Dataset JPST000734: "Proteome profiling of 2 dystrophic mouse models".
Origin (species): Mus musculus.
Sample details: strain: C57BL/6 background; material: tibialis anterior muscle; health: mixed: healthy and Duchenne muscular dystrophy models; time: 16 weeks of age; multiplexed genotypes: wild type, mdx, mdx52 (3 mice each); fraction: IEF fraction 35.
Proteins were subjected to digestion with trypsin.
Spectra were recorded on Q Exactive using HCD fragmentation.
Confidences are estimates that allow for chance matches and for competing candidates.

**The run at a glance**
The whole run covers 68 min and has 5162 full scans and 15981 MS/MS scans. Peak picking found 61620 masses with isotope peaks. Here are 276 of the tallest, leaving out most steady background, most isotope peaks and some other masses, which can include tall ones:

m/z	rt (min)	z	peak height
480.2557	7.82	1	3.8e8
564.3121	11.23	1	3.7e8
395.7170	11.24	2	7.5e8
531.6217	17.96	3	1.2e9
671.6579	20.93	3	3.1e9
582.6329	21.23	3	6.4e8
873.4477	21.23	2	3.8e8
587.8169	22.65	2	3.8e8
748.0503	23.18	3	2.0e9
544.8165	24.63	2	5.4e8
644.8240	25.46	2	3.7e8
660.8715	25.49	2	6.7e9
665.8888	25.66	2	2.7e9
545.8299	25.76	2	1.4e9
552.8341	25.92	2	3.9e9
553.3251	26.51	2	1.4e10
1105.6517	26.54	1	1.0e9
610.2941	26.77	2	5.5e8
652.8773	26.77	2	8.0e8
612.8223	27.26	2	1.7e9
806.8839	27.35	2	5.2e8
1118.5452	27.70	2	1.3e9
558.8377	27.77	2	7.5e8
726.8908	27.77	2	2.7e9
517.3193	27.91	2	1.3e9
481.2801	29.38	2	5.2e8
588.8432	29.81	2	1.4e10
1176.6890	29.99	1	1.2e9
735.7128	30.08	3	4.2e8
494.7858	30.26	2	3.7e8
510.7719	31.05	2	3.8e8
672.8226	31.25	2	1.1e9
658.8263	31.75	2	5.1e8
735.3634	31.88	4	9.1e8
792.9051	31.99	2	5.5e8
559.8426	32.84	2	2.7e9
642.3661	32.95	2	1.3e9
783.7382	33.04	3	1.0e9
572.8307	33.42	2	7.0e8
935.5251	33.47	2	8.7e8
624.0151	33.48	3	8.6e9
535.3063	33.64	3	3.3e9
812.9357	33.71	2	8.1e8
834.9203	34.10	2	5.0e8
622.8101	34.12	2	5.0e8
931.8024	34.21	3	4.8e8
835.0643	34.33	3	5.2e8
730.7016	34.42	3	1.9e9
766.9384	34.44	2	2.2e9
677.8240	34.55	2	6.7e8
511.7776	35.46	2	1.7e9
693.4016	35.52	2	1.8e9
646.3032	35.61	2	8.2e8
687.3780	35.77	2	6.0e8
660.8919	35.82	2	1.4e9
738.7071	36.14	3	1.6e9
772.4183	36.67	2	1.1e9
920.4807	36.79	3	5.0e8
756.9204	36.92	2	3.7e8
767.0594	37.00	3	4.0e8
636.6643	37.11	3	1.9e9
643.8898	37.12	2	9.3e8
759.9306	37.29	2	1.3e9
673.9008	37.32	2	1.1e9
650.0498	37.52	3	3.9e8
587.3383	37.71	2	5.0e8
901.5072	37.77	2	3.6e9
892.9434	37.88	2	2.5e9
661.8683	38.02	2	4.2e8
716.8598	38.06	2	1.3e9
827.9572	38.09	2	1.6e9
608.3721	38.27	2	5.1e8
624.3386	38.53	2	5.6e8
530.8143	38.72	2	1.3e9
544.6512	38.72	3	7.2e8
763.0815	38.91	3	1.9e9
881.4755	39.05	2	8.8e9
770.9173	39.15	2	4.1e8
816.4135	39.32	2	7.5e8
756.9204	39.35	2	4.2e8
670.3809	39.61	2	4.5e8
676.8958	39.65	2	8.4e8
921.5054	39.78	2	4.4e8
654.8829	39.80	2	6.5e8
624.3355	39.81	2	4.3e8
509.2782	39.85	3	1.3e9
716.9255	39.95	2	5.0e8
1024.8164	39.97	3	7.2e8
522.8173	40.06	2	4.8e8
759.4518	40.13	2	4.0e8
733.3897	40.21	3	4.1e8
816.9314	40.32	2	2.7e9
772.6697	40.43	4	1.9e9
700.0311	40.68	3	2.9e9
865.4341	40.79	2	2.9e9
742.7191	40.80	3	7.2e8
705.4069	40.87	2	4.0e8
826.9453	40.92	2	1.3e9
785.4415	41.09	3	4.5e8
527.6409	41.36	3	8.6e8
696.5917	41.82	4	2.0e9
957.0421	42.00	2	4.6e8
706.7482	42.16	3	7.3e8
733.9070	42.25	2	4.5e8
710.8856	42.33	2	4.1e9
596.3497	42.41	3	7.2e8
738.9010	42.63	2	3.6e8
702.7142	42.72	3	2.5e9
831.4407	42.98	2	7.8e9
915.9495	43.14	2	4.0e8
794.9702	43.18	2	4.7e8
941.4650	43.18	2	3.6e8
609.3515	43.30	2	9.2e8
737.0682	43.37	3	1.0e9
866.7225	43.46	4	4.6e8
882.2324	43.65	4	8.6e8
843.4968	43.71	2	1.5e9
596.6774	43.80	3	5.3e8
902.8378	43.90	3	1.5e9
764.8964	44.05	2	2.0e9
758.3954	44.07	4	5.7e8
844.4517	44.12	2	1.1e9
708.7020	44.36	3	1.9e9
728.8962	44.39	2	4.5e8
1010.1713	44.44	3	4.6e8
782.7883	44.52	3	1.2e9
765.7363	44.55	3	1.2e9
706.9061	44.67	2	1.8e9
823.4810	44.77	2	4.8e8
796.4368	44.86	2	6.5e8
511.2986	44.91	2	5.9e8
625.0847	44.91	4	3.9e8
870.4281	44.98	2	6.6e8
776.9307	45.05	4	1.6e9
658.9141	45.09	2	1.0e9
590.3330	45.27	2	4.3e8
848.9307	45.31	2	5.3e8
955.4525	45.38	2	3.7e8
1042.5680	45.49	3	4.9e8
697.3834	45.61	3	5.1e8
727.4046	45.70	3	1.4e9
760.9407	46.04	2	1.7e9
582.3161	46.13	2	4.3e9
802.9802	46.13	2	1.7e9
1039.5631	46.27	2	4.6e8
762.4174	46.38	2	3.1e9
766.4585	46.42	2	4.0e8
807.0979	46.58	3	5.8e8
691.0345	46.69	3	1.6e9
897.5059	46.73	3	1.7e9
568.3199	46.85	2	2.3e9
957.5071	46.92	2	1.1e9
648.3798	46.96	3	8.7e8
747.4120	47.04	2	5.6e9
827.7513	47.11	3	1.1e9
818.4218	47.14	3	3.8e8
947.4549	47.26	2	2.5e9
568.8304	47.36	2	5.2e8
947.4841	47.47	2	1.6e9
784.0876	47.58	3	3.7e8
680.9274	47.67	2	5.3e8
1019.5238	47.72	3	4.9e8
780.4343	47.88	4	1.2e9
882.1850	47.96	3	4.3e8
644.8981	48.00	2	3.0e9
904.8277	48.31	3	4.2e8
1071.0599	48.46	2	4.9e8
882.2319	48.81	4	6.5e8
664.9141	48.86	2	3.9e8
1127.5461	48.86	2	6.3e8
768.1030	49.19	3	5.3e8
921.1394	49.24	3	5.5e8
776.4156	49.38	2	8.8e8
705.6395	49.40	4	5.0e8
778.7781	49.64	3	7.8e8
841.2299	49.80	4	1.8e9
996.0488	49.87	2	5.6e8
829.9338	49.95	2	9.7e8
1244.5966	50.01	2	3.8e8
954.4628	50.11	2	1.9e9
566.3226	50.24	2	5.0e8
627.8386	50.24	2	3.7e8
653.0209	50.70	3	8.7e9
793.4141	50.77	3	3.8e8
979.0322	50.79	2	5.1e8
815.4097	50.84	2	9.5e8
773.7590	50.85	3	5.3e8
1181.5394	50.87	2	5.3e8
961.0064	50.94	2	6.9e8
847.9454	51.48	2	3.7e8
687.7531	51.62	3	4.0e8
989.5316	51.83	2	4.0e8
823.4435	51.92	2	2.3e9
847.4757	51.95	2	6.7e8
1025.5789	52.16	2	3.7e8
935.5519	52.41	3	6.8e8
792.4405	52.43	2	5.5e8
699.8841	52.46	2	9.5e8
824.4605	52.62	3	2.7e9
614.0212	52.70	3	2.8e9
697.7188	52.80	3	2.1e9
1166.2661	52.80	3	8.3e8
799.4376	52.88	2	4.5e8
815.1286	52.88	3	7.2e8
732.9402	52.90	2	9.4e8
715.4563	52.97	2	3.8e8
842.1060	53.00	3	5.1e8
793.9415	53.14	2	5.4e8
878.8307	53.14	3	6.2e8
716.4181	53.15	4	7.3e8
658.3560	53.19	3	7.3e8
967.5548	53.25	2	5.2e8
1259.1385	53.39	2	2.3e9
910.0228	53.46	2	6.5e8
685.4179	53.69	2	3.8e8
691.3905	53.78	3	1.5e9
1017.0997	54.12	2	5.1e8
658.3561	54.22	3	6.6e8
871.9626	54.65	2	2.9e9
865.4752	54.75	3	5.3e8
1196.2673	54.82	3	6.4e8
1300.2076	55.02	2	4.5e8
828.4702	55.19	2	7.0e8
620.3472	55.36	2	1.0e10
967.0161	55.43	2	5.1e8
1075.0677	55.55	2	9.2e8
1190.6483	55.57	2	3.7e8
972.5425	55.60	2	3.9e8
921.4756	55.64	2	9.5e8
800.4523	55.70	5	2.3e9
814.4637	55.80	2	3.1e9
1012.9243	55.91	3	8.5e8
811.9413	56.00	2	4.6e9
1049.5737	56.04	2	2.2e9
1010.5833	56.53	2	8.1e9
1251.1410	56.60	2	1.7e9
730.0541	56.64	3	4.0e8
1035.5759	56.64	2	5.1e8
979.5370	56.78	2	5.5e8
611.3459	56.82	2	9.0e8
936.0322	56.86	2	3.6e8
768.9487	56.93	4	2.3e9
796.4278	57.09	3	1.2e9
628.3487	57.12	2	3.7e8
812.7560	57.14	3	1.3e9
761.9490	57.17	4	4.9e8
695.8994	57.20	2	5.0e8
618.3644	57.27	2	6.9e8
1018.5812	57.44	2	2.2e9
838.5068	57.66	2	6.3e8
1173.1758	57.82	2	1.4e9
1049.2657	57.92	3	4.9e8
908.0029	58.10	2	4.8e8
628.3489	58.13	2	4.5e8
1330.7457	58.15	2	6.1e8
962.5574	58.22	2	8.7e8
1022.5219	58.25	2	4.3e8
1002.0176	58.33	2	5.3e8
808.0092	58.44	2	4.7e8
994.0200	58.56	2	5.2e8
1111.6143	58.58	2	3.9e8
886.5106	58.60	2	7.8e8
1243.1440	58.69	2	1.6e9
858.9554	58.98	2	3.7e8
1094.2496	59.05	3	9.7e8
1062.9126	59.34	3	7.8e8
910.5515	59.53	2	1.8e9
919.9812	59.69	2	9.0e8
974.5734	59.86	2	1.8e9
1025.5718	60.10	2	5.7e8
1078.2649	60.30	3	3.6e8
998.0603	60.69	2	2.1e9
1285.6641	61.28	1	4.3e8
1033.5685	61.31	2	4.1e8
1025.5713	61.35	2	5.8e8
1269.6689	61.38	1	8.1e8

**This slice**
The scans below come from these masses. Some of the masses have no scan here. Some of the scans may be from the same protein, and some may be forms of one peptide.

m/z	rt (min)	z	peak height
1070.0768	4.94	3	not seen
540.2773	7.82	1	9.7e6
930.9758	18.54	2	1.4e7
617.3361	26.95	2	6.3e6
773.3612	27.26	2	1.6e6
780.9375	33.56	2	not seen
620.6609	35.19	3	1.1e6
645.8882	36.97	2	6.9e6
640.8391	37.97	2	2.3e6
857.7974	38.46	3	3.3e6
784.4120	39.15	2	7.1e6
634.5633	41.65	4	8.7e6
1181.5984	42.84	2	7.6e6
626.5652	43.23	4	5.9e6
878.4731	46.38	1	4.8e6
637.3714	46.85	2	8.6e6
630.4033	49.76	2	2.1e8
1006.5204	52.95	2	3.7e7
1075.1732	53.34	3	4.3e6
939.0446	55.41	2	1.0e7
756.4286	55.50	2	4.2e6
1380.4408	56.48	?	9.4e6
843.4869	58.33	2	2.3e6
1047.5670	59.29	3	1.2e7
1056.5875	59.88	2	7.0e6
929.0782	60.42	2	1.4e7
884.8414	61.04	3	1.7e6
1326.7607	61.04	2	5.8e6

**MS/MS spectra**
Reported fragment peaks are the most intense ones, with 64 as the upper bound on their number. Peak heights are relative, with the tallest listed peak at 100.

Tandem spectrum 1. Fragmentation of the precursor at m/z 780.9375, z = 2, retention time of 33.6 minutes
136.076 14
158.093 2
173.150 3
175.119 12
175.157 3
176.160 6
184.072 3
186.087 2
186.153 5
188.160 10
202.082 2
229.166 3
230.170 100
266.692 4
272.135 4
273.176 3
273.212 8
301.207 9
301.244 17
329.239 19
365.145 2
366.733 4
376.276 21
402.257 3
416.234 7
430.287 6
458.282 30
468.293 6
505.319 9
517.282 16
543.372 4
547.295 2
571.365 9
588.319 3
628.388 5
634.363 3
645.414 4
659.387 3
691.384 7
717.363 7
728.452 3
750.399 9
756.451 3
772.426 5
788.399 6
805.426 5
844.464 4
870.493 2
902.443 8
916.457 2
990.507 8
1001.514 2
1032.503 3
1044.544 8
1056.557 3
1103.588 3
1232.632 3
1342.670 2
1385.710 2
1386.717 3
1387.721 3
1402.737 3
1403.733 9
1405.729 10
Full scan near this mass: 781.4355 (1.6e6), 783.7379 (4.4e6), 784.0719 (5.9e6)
First choice: (+229.16)-VELGQNGEEK(+229.16), probability 0.99
Assignments:
y1 376.276
y2 505.319
y3 634.363
y4 691.384
y5 805.426
y7 990.507
y8 1103.588
y9 1232.632
b1 329.239
b2 458.282
b3 571.365
b4 628.388
b5 756.451
b6 870.493
b8 1056.557
y5-NH3 788.399
y6-NH3 916.457
a1 301.244
a2 430.287
a3 543.372
a5 728.452
precursor-NH3 2+ 772.426
tag ion 230.170

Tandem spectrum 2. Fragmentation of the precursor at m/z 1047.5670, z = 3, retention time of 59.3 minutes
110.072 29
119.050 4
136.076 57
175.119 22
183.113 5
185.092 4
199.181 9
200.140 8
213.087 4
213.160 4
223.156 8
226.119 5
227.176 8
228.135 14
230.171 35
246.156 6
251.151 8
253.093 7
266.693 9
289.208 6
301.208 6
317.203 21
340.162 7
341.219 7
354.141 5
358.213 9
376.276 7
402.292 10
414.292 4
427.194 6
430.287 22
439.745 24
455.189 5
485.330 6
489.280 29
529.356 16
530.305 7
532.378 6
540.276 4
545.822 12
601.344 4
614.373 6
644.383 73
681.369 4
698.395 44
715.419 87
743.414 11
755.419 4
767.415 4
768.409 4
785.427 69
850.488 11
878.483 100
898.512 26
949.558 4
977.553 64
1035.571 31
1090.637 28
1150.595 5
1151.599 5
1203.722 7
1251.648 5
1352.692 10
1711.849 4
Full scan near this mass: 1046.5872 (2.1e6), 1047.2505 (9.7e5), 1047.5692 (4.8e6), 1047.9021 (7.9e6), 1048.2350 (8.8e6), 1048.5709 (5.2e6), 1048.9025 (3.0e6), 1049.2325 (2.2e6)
First choice: (+229.16)-SIVDAYVLLNLGDSVTTDHISPAGNIAR, probability 0.99
Assignments:
y1 175.119
y2 246.156
y5 530.305
y6 601.344
y7 698.395
y8 785.427
y9 898.512
y10 1035.571
y11 1150.595
y12 1251.648
y13 1352.692
b1 317.203
b2 430.287
b3 529.356
b4 644.383
b5 715.419
b6 878.483
b7 977.553
b8 1090.637
b9 1203.722
y7-NH3 681.369
y8-H2O 767.415
a1 289.208
a2 402.292
a6 850.488
a7 949.558
int(SP) 185.092
int(LL-CO) 199.181
int(LN-CO) 200.140
int(IV) 213.160
int(HI-CO) 223.156
int(PAG) 226.119
int(LL) 227.176
int(LN) 228.135
int(HI) 251.151
int(DH) 253.093
int(PAGN) 340.162
int(LLN) 341.219
int(TDH) 354.141
int(TTDH) 455.189
immonium H 110.072
immonium Y 136.076
tag ion 230.171
y11 isotope 1151.599

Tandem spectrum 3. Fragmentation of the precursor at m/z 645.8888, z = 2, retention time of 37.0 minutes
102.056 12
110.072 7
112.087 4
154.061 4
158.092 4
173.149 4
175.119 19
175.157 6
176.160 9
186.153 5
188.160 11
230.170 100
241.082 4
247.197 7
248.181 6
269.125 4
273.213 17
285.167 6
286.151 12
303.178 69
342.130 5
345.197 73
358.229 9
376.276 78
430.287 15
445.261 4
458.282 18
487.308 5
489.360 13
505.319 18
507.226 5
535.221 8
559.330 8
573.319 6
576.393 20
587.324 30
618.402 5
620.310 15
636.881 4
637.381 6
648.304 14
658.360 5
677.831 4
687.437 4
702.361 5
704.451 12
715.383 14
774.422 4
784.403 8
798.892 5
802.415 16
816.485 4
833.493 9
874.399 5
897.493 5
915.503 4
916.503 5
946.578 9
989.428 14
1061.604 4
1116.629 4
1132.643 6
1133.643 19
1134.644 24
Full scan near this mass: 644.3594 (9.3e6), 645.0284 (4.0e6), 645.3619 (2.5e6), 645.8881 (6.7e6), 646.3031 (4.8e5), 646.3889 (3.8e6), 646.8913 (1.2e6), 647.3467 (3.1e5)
First choice: (+229.16)-DIEQSIK(+229.16), probability 0.99
Assignments:
y1 376.276
y2 489.360
y3 576.393
y4 704.451
y5 833.493
y6 946.578
b1 345.197
b2 458.282
b3 587.324
b4 715.383
b5 802.415
b6 915.503
b5-H2O 784.403
b6-H2O 897.493
a2 430.287
a3 559.330
a5 774.422
precursor-H2O 2+ 636.881
precursor-NH3 2+ 637.381
immonium E 102.056
tag ion 230.170

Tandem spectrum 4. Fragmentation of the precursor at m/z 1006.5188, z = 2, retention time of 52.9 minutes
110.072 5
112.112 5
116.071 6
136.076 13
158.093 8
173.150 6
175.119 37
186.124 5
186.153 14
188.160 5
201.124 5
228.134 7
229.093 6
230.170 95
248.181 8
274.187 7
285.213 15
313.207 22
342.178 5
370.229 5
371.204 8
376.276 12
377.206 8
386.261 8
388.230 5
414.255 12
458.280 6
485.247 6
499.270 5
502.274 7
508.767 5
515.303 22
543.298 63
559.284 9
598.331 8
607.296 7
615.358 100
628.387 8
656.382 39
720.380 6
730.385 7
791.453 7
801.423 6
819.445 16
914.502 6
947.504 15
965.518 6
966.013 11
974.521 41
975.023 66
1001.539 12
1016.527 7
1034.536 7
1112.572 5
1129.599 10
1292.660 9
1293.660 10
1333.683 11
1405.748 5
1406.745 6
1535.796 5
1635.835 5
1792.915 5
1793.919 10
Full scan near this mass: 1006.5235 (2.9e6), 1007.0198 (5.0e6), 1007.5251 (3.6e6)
First choice: (+229.16)-M(+15.99)TELYQSLADLNNVR, probability 0.99
Assignments:
y1 175.119
y2 274.187
y3 388.230
y4 502.274
y5 615.358
y6 730.385
y7 801.423
y8 914.502
y9 1001.539
y10 1129.599
y11 1292.660
y12 1405.748
y14 1635.835
b1 377.206
b3 607.296
b4 720.380
y1-NH3 158.093
y3-NH3 371.204
y4-NH3 485.247
y5-NH3 598.331
y10-NH3 1112.572
b2-CH4SO 414.255
b3-CH4SO 543.298
b4-CH4SO 656.382
b5-CH4SO 819.445
b6-CH4SO 947.504
b7-CH4SO 1034.536
b10-CH4SO 1333.683
precursor-CH4SO 2+ 974.521
int(LNN) 342.178
immonium Y 136.076
tag ion 230.170
precursor-CH4SO 2+ isotope 975.023
y11 isotope 1293.660
y12 isotope 1406.745

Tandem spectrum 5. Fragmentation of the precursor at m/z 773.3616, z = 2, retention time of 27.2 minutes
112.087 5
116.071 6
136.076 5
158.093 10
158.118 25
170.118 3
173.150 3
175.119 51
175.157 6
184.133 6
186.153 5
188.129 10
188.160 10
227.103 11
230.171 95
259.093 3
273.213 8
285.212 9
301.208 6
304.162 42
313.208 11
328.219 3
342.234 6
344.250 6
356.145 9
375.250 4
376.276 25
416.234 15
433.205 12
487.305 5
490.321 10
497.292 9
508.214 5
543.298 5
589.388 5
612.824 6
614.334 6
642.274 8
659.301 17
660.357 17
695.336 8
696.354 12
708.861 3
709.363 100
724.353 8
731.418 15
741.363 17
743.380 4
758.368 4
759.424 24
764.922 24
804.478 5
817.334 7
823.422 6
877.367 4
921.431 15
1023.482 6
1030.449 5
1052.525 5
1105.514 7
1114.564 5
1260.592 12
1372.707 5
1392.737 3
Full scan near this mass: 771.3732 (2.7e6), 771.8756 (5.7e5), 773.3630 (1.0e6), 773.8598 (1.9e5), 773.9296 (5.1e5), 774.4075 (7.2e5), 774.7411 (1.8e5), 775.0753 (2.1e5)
First choice: (+229.16)-M(+15.99)M(+15.99)TYVPEEER, probability 0.99
Assignments:
y1 175.119
y2 304.162
y3 433.205
y5 659.301
y6 758.368
y7 921.431
y1-NH3 158.093
y5-NH3 642.274
y9-CH4SO 1105.514
b4-CH4SO 724.353
b5-CH4SO 823.422
precursor-CH4SO 2+ 741.363
int(PEE) 356.145
immonium R-NH3 112.087
immonium Y 136.076
tag ion 230.171

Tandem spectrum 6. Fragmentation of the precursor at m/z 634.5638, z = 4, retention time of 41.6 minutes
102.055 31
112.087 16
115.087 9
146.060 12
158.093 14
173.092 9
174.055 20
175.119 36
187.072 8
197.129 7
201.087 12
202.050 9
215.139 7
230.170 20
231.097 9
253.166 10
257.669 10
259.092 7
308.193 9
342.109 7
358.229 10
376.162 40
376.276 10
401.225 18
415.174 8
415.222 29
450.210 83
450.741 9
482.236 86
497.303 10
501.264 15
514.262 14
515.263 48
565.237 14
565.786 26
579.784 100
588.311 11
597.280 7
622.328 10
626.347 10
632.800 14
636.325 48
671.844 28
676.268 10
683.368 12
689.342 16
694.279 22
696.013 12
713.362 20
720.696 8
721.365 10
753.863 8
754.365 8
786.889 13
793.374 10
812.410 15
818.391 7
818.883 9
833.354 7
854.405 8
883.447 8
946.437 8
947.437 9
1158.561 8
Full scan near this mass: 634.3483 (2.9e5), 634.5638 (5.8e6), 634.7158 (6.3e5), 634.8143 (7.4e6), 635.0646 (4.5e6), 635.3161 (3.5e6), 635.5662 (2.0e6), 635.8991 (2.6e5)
First choice: (+229.16)-QREGEAEELATELREDGW(+31.99)R, probability 0.90
Assignments:
y1 175.119
y3 450.210
y4 565.237
y5 694.279
y7 2+ 482.236
y9 2+ 597.280
y10 2+ 632.800
y11 2+ 689.342
y12 2+ 753.863
y13 2+ 818.391
b1 358.229
b2 2+ 257.669
b5 2+ 415.222
b6 2+ 450.741
b7 2+ 515.263
b8 1158.561
b8 2+ 579.784
b9 2+ 636.325
b10 2+ 671.844
b12 2+ 786.889
b16 3+ 696.013
y1-NH3 158.093
y2-NH3 376.162
y5-H2O 676.268
y6-NH3 833.354
y7-NH3 946.437
b2-NH3 497.303
b3-NH3 626.347
b4-NH3 683.368
b5-NH3 812.410
b6-NH3 883.447
b11-H2O 2+ 713.362
int(AT) 173.092
int(EG) 187.072
int(EA) 201.087
int(TE) 231.097
int(EE) 259.092
int(LRED) 514.262
immonium E 102.055
immonium R-NH3 112.087
tag ion 230.170
y12 2+ isotope 754.365
y7-NH3 isotope 947.437

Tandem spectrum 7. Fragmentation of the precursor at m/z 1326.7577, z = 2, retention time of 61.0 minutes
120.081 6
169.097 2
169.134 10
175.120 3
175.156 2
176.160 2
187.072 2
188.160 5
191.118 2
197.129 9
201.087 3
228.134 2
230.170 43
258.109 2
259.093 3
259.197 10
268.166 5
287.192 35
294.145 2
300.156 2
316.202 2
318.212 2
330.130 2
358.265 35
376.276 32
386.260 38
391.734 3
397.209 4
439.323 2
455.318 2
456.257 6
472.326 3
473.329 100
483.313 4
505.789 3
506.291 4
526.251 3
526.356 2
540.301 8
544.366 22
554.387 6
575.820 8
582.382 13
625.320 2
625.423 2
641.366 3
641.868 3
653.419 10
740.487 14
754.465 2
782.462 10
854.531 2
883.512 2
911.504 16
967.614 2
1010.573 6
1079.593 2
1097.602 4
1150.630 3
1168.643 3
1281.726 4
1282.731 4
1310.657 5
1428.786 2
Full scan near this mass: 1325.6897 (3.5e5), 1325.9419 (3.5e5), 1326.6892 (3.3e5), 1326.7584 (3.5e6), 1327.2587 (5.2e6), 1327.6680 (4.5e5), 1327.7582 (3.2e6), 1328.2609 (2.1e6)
First choice: (+229.16)-GVPVAEEVSALFAGELNPVAPK(+229.16), probability 0.99
Assignments:
y1 376.276
y2 473.329
y3 544.366
y5 740.487
y6 854.531
y7 967.614
b1 287.192
b2 386.260
b3 483.313
b4 582.382
b5 653.419
b6 782.462
b7 911.504
b8 1010.573
b9 1097.602
b10 1168.643
b11 1281.726
b12 1428.786
y3-H2O 526.356
y4-H2O 625.423
b9-H2O 1079.593
b10-H2O 1150.630
a1 259.197
a2 358.265
a3 455.318
a4 554.387
a6 754.465
a7 883.512
int(AP) 169.097
int(VP-CO) 169.134
int(GE) 187.072
int(VP) 197.129
int(AE) 201.087
int(LN) 228.134
int(AGE) 258.109
int(EE) 259.093
int(PVA) 268.166
int(VAE) 300.156
int(AEE) 330.130
int(PVAE) 397.209
int(PVAEE) 526.251
int(PVAEEV) 625.320
immonium F 120.081
tag ion 230.170
b11 isotope 1282.731

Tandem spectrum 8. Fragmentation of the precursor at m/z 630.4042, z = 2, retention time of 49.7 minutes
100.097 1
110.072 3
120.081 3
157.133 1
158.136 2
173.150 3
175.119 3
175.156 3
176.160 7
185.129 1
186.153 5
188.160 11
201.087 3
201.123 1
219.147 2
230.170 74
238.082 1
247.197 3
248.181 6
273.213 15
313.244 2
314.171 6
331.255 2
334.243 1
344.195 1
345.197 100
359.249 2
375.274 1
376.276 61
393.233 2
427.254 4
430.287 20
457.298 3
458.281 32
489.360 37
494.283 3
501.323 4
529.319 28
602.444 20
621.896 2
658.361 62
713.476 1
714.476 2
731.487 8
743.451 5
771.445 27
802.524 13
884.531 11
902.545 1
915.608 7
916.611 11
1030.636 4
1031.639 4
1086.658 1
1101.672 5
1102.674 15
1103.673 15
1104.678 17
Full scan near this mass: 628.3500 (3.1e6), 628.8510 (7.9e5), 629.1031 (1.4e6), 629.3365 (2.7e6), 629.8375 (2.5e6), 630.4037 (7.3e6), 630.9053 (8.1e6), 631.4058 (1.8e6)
First choice: (+229.16)-DIAEIIK(+229.16), probability 0.99
Assignments:
y1 376.276
y2 489.360
y3 602.444
y4 731.487
y5 802.524
y6 915.608
b1 345.197
b2 458.281
b3 529.319
b4 658.361
b5 771.445
b6 884.531
y1-NH3 359.249
y4-H2O 713.476
a2 430.287
a3 501.323
a5 743.451
int(IA-CO) 157.133
int(IA) 185.129
int(AE) 201.087
int(IAE) 314.171
int(IAEI) 427.254
tag ion 230.170

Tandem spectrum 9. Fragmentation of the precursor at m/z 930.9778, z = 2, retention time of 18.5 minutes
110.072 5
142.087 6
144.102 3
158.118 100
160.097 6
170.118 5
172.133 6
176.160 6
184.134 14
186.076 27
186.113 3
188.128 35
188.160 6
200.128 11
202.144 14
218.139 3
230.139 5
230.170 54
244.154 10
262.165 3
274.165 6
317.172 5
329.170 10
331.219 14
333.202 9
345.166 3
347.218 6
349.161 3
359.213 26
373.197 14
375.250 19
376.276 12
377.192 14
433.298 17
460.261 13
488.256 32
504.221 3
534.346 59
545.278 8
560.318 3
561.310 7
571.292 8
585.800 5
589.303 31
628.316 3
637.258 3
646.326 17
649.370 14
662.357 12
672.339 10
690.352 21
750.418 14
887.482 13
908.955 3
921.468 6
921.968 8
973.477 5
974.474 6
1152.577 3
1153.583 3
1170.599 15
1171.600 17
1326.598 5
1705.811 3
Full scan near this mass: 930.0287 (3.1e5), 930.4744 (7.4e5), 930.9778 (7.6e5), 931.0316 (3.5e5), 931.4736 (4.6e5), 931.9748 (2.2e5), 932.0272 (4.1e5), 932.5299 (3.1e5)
First choice: (+229.16)-EETTPGEHTDTGK(+229.16) picked at isotope +1, probability 0.99
Assignments:
y1 376.276
y2 433.298
y3 534.346
y4 649.370
y5 750.418
y6 887.482
y9 1170.599
y9 2+ 585.800
b1 359.213
b2 488.256
b3 589.303
b4 690.352
b7 973.477
b10 1326.598
y9-H2O 1152.577
y9-NH3 1153.583
b3-H2O 571.292
b4-H2O 672.339
a1 331.219
a2 460.261
a3 561.310
a4 662.357
precursor-H2O 2+ 921.468
precursor-NH3 2+ 921.968
int(PGEHTD) 637.258
immonium H 110.072
tag ion 230.170
b7 isotope 974.474
y9 isotope 1171.600

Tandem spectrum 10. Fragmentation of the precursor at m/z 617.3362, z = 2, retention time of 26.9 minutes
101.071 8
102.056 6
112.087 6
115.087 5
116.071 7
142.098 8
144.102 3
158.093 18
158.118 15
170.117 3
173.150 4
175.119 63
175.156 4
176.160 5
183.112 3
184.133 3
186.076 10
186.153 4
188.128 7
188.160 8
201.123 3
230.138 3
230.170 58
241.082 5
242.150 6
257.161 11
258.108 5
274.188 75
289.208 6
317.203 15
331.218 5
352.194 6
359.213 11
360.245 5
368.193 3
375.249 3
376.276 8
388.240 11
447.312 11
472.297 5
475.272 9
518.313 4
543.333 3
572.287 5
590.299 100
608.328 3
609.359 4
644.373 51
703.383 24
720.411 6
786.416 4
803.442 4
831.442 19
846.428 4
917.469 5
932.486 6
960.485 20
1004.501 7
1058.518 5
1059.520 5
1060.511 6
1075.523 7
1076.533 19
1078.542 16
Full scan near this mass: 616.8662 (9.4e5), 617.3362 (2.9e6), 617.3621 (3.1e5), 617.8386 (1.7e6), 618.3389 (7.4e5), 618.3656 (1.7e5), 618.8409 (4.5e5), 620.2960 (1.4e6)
First choice: (+229.16)-SASDLQEVR, probability 0.99
Assignments:
y1 175.119
y2 274.188
y5 644.373
y7 846.428
y8 917.469
b1 317.203
b2 388.240
b3 475.272
b4 590.299
b5 703.383
b6 831.442
b7 960.485
y1-NH3 158.093
y2-NH3 257.161
b4-H2O 572.287
a1 289.208
a2 360.245
a6 803.442
a7 932.486
precursor-H2O 2+ 608.328
int(LQ) 242.150
int(QE) 258.108
immonium Q 101.071
immonium E 102.056
immonium R-NH3 112.087
tag ion 230.170

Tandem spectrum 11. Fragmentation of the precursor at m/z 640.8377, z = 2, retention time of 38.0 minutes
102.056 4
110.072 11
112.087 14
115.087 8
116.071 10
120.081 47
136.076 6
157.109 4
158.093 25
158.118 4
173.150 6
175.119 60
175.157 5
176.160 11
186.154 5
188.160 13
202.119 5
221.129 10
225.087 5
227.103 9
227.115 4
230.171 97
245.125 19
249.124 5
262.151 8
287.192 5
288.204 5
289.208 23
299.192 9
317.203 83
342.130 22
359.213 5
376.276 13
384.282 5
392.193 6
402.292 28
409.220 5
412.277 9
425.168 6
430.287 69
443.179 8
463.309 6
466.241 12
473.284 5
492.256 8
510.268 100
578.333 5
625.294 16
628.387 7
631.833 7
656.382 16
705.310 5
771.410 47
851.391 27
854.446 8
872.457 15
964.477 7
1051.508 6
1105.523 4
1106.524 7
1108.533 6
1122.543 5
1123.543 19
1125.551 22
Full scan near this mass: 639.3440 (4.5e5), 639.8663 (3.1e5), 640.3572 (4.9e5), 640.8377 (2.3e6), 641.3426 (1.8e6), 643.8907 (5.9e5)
First choice: (+229.16)-SLPEDTFSR, probability 0.99
Assignments:
y1 175.119
y2 262.151
y3 409.220
y4 510.268
y5 625.294
y7 851.391
y8 964.477
b1 317.203
b2 430.287
b4 656.382
b5 771.410
b6 872.457
y1-H2O 157.109
y1-NH3 158.093
y2-NH3 245.125
y3-NH3 392.193
y4-H2O 492.256
b2-H2O 412.277
b6-H2O 854.446
a1 289.208
a2 402.292
a4 628.387
precursor-H2O 2+ 631.833
int(TF-CO) 221.129
int(PE) 227.103
int(TF) 249.124
int(PED) 342.130
int(PEDT) 443.179
immonium E 102.056
immonium R-NH3 112.087
immonium F 120.081
tag ion 230.171

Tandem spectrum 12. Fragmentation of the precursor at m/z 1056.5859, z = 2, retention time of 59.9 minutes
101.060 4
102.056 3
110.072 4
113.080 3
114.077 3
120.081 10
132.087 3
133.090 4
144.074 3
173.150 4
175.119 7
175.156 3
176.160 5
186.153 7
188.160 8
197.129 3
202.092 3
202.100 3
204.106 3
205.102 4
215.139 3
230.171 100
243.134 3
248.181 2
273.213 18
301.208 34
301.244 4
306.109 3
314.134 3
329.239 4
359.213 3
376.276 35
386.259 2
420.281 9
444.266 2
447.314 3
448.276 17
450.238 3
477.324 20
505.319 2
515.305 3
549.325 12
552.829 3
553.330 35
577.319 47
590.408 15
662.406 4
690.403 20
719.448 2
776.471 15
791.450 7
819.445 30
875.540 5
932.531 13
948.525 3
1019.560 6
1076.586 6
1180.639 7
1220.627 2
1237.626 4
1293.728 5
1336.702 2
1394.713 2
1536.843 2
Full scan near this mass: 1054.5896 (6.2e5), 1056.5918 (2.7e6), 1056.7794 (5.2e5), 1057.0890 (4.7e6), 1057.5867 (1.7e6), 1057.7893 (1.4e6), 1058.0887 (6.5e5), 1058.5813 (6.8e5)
First choice: (+229.16)-AFELELSW(+31.99)VGELTK(+229.16), probability 0.90
Assignments:
y1 376.276
y2 477.324
y3 590.408
y4 719.448
y5 776.471
y6 875.540
y8 1180.639
y9 1293.728
b1 301.208
b2 448.276
b3 577.319
b4 690.403
b5 819.445
b6 932.531
b7 1019.560
b8 1237.626
b9 1336.702
y7-NH3 1076.586
a1 273.213
a2 420.281
a3 549.325
a4 662.406
a5 791.450
int(LT-H2O) 197.129
int(LT) 215.139
int(EL) 243.134
int(SW(+31.99)) 306.109
immonium E 102.056
immonium F 120.081
tag ion 230.171

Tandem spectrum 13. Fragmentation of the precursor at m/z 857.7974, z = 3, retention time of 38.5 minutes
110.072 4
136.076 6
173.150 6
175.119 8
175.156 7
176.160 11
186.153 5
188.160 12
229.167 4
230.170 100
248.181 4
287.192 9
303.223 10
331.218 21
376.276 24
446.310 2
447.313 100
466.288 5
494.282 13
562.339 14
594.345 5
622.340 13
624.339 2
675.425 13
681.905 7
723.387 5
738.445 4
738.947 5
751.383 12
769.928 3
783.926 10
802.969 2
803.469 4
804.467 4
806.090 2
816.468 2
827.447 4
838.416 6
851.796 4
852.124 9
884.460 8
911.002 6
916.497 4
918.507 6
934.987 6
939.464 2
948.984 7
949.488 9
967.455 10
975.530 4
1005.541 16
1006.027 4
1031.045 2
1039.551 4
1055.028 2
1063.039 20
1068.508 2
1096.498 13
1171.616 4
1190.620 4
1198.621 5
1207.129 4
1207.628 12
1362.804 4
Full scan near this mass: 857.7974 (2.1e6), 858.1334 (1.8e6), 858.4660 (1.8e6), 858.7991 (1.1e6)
First choice: (+229.16)-TYQESEEIK(+229.16)SNELDAK(+229.16), probability 0.99
Assignments:
y1 376.276
y2 447.313
y3 562.339
y4 675.425
y5 804.467
y6 918.507
y7 1005.541
y8 1362.804
y8 2+ 681.905
y9 2+ 738.445
y10 2+ 802.969
y12 2+ 911.002
y13 2+ 975.530
y14 2+ 1039.551
b1 331.218
b2 494.282
b3 622.340
b4 751.383
b5 838.416
b6 967.455
b7 1096.498
b9 2+ 783.926
b10 2+ 827.447
b11 2+ 884.460
b12 2+ 948.984
b14 2+ 1063.039
y14-NH3 2+ 1031.045
a1 303.223
a2 466.288
a3 594.345
a4 723.387
a6 939.464
a7 1068.508
precursor-H2O 3+ 851.796
precursor-NH3 3+ 852.124
immonium Y 136.076
tag ion 230.170
y9 2+ isotope 738.947
y10 2+ isotope 803.469
b12 2+ isotope 949.488

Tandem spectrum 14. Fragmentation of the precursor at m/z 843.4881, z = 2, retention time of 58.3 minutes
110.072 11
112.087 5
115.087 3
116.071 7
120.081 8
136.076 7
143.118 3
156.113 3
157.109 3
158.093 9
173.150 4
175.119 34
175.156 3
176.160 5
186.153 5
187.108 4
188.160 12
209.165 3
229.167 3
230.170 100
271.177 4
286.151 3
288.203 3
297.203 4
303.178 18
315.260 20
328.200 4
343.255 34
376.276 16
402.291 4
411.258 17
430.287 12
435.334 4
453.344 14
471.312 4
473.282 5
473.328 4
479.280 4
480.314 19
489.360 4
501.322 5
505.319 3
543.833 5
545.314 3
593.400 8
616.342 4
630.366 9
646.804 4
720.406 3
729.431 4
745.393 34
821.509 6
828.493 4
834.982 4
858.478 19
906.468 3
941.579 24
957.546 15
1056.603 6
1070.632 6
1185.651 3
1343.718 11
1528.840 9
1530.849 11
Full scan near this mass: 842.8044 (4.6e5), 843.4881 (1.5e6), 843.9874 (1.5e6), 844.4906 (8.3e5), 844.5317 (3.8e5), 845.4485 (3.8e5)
First choice: (+229.16)-LSAEDLVLE(+14.02)GAGLR, probability 0.90
Assignments:
y1 175.119
y2 288.203
y5 473.282
y6 616.342
y7 729.431
y8 828.493
y9 941.579
y10 1056.603
y11 1185.651
y13 1343.718
b1 343.255
b2 430.287
b3 501.322
b4 630.366
b5 745.393
b6 858.478
b7 957.546
b8 1070.632
y1-H2O 157.109
y1-NH3 158.093
y2-NH3 271.177
y3-NH3 328.200
a1 315.260
a2 402.291
a3 473.328
immonium R-NH3 112.087
tag ion 230.170

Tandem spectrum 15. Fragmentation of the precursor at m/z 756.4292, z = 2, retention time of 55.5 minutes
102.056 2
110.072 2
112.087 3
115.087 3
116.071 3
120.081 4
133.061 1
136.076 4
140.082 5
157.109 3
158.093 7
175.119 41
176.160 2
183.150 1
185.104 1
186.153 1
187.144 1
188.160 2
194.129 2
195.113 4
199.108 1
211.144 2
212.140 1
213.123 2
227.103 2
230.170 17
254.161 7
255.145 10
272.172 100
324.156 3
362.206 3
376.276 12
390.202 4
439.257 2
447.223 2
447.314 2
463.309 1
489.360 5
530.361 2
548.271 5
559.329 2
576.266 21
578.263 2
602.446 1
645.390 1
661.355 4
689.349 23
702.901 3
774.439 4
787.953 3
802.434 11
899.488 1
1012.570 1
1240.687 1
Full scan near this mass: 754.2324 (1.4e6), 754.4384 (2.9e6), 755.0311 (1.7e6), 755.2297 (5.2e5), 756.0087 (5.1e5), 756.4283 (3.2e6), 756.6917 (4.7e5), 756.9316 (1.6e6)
First choice: (+229.16)-C(+57.02)GELLPLIDPR, probability 0.99
Assignments:
y1 175.119
y2 272.172
b1 390.202
b2 447.223
b3 576.266
b4 689.349
b5 802.434
b6 899.488
b7 1012.570
b9 1240.687
y1-H2O 157.109
y1-NH3 158.093
y2-H2O 254.161
y2-NH3 255.145
a1 362.206
a3 548.271
a4 661.355
a5 774.439
int(LP-CO) 183.150
int(LP) 211.144
int(PLID) 439.257
immonium E 102.056
immonium R-NH3 112.087
tag ion 230.170

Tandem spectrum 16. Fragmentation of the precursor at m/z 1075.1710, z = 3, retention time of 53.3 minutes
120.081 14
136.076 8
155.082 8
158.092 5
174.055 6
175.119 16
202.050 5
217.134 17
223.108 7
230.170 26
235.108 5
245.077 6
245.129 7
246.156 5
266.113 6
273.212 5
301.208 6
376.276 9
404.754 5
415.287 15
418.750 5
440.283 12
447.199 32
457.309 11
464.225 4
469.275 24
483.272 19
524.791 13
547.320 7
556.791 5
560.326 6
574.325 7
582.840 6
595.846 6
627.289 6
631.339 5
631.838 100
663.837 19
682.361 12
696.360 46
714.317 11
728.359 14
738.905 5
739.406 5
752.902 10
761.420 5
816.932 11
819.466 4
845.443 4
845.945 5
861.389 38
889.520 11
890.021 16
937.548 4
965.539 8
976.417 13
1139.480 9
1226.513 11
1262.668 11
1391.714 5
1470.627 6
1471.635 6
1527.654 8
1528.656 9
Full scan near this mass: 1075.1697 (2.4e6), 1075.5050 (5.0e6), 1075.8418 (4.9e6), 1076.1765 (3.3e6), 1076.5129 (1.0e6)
First choice: (+229.16)-ARPPGQEM(+15.99)VDELQGPFSYDFSYW(+31.99)AR, probability 0.90
Assignments:
y1 175.119
y2 246.156
y3 464.225
y4 627.289
y5 714.317
y6 861.389
y7 976.417
y8 1139.480
y9 1226.513
y11 1470.627
y12 1527.654
b1 301.208
b2 457.309
b6 2+ 418.750
b7 965.539
b7 2+ 483.272
b8 2+ 556.791
b10 2+ 663.837
b11 2+ 728.359
y1-NH3 158.092
y3-NH3 447.199
b2-NH3 440.283
b6-NH3 819.466
b10-CH4SO 1262.668
b11-CH4SO 1391.714
a1 273.212
a7 937.548
immonium F 120.081
immonium Y 136.076
tag ion 230.170
y11 isotope 1471.635
y12 isotope 1528.656

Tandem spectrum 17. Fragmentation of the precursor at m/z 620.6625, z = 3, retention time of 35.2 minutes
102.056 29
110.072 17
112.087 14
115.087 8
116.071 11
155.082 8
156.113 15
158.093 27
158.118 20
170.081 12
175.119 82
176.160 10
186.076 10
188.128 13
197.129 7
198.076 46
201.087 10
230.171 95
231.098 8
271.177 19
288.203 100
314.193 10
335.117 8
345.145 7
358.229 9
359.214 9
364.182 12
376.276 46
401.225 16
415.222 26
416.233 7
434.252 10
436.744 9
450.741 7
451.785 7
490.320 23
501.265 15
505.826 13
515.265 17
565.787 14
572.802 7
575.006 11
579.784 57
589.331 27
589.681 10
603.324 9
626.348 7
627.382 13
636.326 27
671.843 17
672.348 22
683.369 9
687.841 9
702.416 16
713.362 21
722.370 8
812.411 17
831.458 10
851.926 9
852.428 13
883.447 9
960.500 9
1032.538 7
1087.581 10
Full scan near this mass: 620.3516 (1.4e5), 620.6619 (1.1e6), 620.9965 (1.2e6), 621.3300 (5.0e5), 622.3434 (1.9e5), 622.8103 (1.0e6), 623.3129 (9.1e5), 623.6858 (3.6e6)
Relative to scan 6, this peptide measures about 675.26 Da lighter. Shared peaks include that scan's b1, b5 2+, b6 2+, b7 2+, b8 2+, b9 2+, b10 2+ and y1. Moved by the same mass, divided by the ion's charge: that scan's y12 2+ to 416.233 (y7 2+ here).
First choice: (+229.16)-QREGEAEELATELR, probability 0.99
Assignments:
y1 175.119
y2 288.203
y5 589.331
y6 702.416
y7 831.458
y7 2+ 416.233
y8 960.500
b1 358.229
b5 2+ 415.222
b6 2+ 450.741
b7 2+ 515.265
b8 2+ 579.784
b9 2+ 636.326
b10 2+ 671.843
b11 2+ 722.370
y1-NH3 158.093
y2-NH3 271.177
y4-NH3 501.265
b3-NH3 626.348
b4-NH3 683.369
b5-NH3 812.411
b6-NH3 883.447
b11-H2O 2+ 713.362
int(EA) 201.087
int(TE) 231.098
immonium E 102.056
immonium R-NH3 112.087
tag ion 230.171
b10 2+ isotope 672.348

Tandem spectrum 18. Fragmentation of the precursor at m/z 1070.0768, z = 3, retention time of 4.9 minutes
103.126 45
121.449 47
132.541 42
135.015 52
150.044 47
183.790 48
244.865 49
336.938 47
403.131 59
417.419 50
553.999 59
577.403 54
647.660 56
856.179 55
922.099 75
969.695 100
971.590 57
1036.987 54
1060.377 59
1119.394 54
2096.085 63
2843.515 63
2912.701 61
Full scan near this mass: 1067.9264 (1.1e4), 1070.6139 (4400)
First choice: no reliable match

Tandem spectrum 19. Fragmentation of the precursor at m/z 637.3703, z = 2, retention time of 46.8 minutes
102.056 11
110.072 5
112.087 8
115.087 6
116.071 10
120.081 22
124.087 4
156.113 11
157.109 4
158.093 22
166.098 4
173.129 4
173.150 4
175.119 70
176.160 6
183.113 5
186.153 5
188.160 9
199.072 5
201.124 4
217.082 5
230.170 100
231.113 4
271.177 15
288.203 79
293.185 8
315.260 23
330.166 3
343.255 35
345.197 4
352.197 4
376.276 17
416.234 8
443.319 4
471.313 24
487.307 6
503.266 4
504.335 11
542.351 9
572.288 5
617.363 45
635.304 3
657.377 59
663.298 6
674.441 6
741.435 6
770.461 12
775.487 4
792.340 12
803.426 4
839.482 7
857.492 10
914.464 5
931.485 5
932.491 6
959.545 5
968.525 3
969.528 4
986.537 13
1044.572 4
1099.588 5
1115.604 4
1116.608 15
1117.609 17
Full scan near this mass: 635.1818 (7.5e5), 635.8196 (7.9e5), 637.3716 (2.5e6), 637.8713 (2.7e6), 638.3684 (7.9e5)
First choice: (+229.16)-LQADLSELR, probability 0.99
Assignments:
y1 175.119
y2 288.203
y5 617.363
y7 803.426
y8 931.485
b1 343.255
b2 471.313
b3 542.351
b4 657.377
b5 770.461
b6 857.492
b7 986.537
y1-H2O 157.109
y1-NH3 158.093
y2-NH3 271.177
y8-NH3 914.464
b6-H2O 839.482
b7-H2O 968.525
a1 315.260
a2 443.319
int(LS-CO) 173.129
int(LS-H2O) 183.113
int(SE-H2O) 199.072
int(LS) 201.124
int(SE) 217.082
int(LSE) 330.166
immonium E 102.056
immonium R-NH3 112.087
tag ion 230.170
y8 isotope 932.491

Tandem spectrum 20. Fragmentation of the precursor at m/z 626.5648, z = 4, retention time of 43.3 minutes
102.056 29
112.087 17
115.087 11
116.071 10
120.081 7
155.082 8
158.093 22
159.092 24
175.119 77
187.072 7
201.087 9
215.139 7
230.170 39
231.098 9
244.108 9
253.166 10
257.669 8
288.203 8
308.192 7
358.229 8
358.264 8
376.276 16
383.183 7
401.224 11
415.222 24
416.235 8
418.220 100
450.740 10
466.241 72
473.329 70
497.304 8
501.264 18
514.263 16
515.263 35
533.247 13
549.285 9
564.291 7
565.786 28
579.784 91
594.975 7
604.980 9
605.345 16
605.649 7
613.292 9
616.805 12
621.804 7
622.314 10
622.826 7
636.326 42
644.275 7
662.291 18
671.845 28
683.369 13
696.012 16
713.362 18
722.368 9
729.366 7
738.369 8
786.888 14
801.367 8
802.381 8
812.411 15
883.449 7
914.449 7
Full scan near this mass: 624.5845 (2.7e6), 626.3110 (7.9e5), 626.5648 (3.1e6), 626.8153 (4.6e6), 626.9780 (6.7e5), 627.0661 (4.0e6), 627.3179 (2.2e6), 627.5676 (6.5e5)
Against scan 6, the neutral mass is about 32.00 Da lighter. Shared peaks include scan 6's b6 2+, b7 2+, b8 2+, b9 2+, b10 2+, b12 2+, b16 3+ and y1. Moved by the same mass, divided by the ion's charge: scan 6's y3 to 418.220, y4 to 533.247, y5 to 662.291, y7 2+ to 466.241, y10 2+ to 616.805.
First choice: (+229.16)-QREGEAEELATELREDGWR, probability 0.99
Assignments:
y1 175.119
y3 418.220
y4 533.247
y5 662.291
y7 2+ 466.241
y10 2+ 616.805
b1 358.229
b2 2+ 257.669
b5 2+ 415.222
b6 2+ 450.740
b7 2+ 515.263
b8 2+ 579.784
b9 2+ 636.326
b10 2+ 671.845
b11 2+ 722.368
b12 2+ 786.888
b16 3+ 696.012
y1-NH3 158.093
y5-H2O 644.275
y6-NH3 801.367
y7-NH3 914.449
b2-NH3 497.304
b4-NH3 683.369
b5-NH3 812.411
b6-NH3 883.449
b11-H2O 2+ 713.362
precursor-NH3 4+ 622.314
int(EG) 187.072
int(EA) 201.087
int(TE) 231.098
int(GW) 244.108
int(LRED) 514.263
immonium E 102.056
immonium R-NH3 112.087
immonium W 159.092
tag ion 230.170

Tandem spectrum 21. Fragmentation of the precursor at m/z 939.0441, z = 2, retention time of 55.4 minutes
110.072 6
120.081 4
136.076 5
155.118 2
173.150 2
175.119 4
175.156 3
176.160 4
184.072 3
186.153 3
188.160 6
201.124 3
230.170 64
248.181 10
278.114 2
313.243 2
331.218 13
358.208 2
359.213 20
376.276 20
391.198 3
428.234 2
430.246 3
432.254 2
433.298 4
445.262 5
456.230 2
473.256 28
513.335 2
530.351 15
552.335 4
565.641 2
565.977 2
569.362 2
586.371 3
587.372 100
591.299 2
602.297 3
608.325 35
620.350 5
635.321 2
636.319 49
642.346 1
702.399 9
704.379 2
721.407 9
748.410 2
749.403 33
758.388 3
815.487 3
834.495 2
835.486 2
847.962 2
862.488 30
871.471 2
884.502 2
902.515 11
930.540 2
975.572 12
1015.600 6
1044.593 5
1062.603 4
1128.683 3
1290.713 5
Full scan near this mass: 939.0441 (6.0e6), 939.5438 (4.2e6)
First choice: (+229.16)-ENYILLSIDGPGK(+229.16), probability 0.99
Assignments:
y1 376.276
y2 433.298
y3 530.351
y4 587.372
y5 702.399
y6 815.487
y7 902.515
y8 1015.600
y9 1128.683
b1 359.213
b2 473.256
b3 636.319
b4 749.403
b5 862.488
b6 975.572
b7 1062.603
b9 1290.713
y4-H2O 569.362
y7-H2O 884.502
b2-NH3 456.230
b7-H2O 1044.593
a1 331.218
a2 445.262
a3 608.325
a4 721.407
a5 834.495
int(LS) 201.124
int(NY) 278.114
int(NYI) 391.198
immonium Y 136.076
tag ion 230.170

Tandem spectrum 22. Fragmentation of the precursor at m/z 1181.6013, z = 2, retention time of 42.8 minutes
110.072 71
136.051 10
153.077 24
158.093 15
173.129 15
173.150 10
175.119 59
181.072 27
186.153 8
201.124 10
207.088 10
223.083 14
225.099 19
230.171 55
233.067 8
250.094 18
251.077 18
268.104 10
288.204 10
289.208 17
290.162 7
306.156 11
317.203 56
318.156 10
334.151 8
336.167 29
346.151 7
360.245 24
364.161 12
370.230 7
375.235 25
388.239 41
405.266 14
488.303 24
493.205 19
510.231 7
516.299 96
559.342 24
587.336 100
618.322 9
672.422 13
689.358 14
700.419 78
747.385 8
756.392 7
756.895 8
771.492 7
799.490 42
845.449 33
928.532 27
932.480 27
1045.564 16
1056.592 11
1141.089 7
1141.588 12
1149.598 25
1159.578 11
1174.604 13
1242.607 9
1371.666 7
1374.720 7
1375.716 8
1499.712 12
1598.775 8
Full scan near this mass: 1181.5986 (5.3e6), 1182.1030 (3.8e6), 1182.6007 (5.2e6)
First choice: (+229.16)-SAQALVEQM(+15.99)ANEGVNAESIR, probability 0.99
Assignments:
y1 175.119
y2 288.204
y3 375.235
y6 689.358
y8 845.449
y11 1159.578
b1 317.203
b2 388.239
b3 516.299
b4 587.336
b5 700.419
b6 799.490
b7 928.532
b8 1056.592
y1-NH3 158.093
y12-CH4SO 1242.607
y14-CH4SO 1499.712
y15-CH4SO 1598.775
b2-H2O 370.230
a1 289.208
a2 360.245
a3 488.303
a4 559.342
a5 672.422
a6 771.492
precursor-CH4SO 2+ 1149.598
int(SI-CO) 173.129
int(SI) 201.124
tag ion 230.171

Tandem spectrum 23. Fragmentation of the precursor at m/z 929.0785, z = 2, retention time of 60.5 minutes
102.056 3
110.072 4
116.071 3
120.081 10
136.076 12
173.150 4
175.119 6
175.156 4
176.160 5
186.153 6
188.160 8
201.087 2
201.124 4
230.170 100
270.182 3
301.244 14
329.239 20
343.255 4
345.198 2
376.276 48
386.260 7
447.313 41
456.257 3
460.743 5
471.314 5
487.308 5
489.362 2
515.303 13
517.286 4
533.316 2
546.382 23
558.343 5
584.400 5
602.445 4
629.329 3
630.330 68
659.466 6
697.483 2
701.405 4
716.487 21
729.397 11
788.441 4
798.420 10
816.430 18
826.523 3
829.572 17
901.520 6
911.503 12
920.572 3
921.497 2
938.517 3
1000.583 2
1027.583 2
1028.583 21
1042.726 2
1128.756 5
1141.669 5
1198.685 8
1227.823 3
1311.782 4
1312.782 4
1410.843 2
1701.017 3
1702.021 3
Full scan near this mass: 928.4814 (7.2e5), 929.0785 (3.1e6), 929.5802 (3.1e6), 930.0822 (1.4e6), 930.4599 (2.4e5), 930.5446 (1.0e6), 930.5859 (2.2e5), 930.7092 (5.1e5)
First choice: (+229.16)-VGEDVSLVLGIVAK(+229.16), probability 0.99
Assignments:
y1 376.276
y2 447.313
y3 546.382
y4 659.466
y5 716.487
y6 829.572
y9 1128.756
y10 1227.823
b1 329.239
b2 386.260
b3 515.303
b4 630.330
b5 729.397
b6 816.430
b8 1028.583
b9 1141.669
b10 1198.685
b11 1311.782
b12 1410.843
b6-H2O 798.420
b7-H2O 911.503
a1 301.244
a3 487.308
a5 701.405
a6 788.441
a8 1000.583
precursor-NH3 2+ 920.572
int(SL) 201.124
int(VLG) 270.182
immonium E 102.056
tag ion 230.170
b11 isotope 1312.782

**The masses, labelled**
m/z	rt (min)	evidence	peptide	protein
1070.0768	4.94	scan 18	not assigned	-
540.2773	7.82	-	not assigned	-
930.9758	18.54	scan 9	(+229.16)-EETTPGEHTDTGK(+229.16) picked at isotope +1	Rcsd1
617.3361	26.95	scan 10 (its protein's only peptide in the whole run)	(+229.16)-SASDLQEVR	Zzef1 (rests on one peptide)
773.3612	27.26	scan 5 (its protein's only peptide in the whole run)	(+229.16)-M(+15.99)M(+15.99)TYVPEEER	Tor3a (rests on one peptide)
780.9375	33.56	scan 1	(+229.16)-VELGQNGEEK(+229.16)	Rcsd1
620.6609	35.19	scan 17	(+229.16)-QREGEAEELATELR	Sbk2
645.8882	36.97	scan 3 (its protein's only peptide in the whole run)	(+229.16)-DIEQSIK(+229.16)	Anxa4 (rests on one peptide)
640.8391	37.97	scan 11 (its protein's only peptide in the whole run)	(+229.16)-SLPEDTFSR	Htt (rests on one peptide)
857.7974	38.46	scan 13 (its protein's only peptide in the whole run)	(+229.16)-TYQESEEIK(+229.16)SNELDAK(+229.16)	Ccdc186 (rests on one peptide)
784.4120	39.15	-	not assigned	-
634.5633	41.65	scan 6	(+229.16)-QREGEAEELATELREDGW(+31.99)R	Sbk2
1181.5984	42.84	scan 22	(+229.16)-SAQALVEQM(+15.99)ANEGVNAESIR	Dmd
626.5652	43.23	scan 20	(+229.16)-QREGEAEELATELREDGWR	Sbk2
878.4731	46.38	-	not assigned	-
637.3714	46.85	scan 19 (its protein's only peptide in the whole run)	(+229.16)-LQADLSELR	Fkbp15 (rests on one peptide)
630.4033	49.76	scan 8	(+229.16)-DIAEIIK(+229.16)	Lamc1
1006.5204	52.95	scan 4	(+229.16)-M(+15.99)TELYQSLADLNNVR	Dmd
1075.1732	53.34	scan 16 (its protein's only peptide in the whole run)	(+229.16)-ARPPGQEM(+15.99)VDELQGPFSYDFSYW(+31.99)AR	Nomo1 (rests on one peptide)
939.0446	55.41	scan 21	(+229.16)-ENYILLSIDGPGK(+229.16)	Phykpl
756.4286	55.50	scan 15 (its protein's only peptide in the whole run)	(+229.16)-C(+57.02)GELLPLIDPR	Sirt4 (rests on one peptide)
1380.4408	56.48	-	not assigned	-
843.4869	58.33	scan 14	(+229.16)-LSAEDLVLE(+14.02)GAGLR	Lamc1
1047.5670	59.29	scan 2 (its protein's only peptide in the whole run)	(+229.16)-SIVDAYVLLNLGDSVTTDHISPAGNIAR	Aco1 (rests on one peptide)
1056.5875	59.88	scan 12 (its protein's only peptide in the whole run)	(+229.16)-AFELELSW(+31.99)VGELTK(+229.16)	Psma3 (rests on one peptide)
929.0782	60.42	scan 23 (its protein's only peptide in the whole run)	(+229.16)-VGEDVSLVLGIVAK(+229.16)	Nlrx1 (rests on one peptide)
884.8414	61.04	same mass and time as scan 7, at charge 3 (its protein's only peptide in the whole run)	(+229.16)-GVPVAEEVSALFAGELNPVAPK(+229.16)	Ap3d1 (rests on one peptide)
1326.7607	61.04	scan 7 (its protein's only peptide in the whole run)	(+229.16)-GVPVAEEVSALFAGELNPVAPK(+229.16)	Ap3d1 (rests on one peptide)

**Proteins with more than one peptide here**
- Scans 1 and 9: 2 peptides of CapZ-interacting protein (Rcsd1, Q3UZA1). These scans cover residues 58-67 and 300-312 of its 412 residues.
- Scans 4 and 22: 2 peptides of Dystrophin (Dmd, P11531). These scans cover residues 785-804 and 3081-3095 of its 3678 residues.
- Scans 6, 17 and 20: 2 peptides of Serine/threonine-protein kinase SBK2 (Sbk2, P0C5K1). These scans cover residues 331-349 of its 362 residues.
- Scans 8 and 14: 2 peptides of Laminin subunit gamma-1 (Lamc1, P02468). These scans cover residues 588-601 and 1576-1582 of its 1607 residues.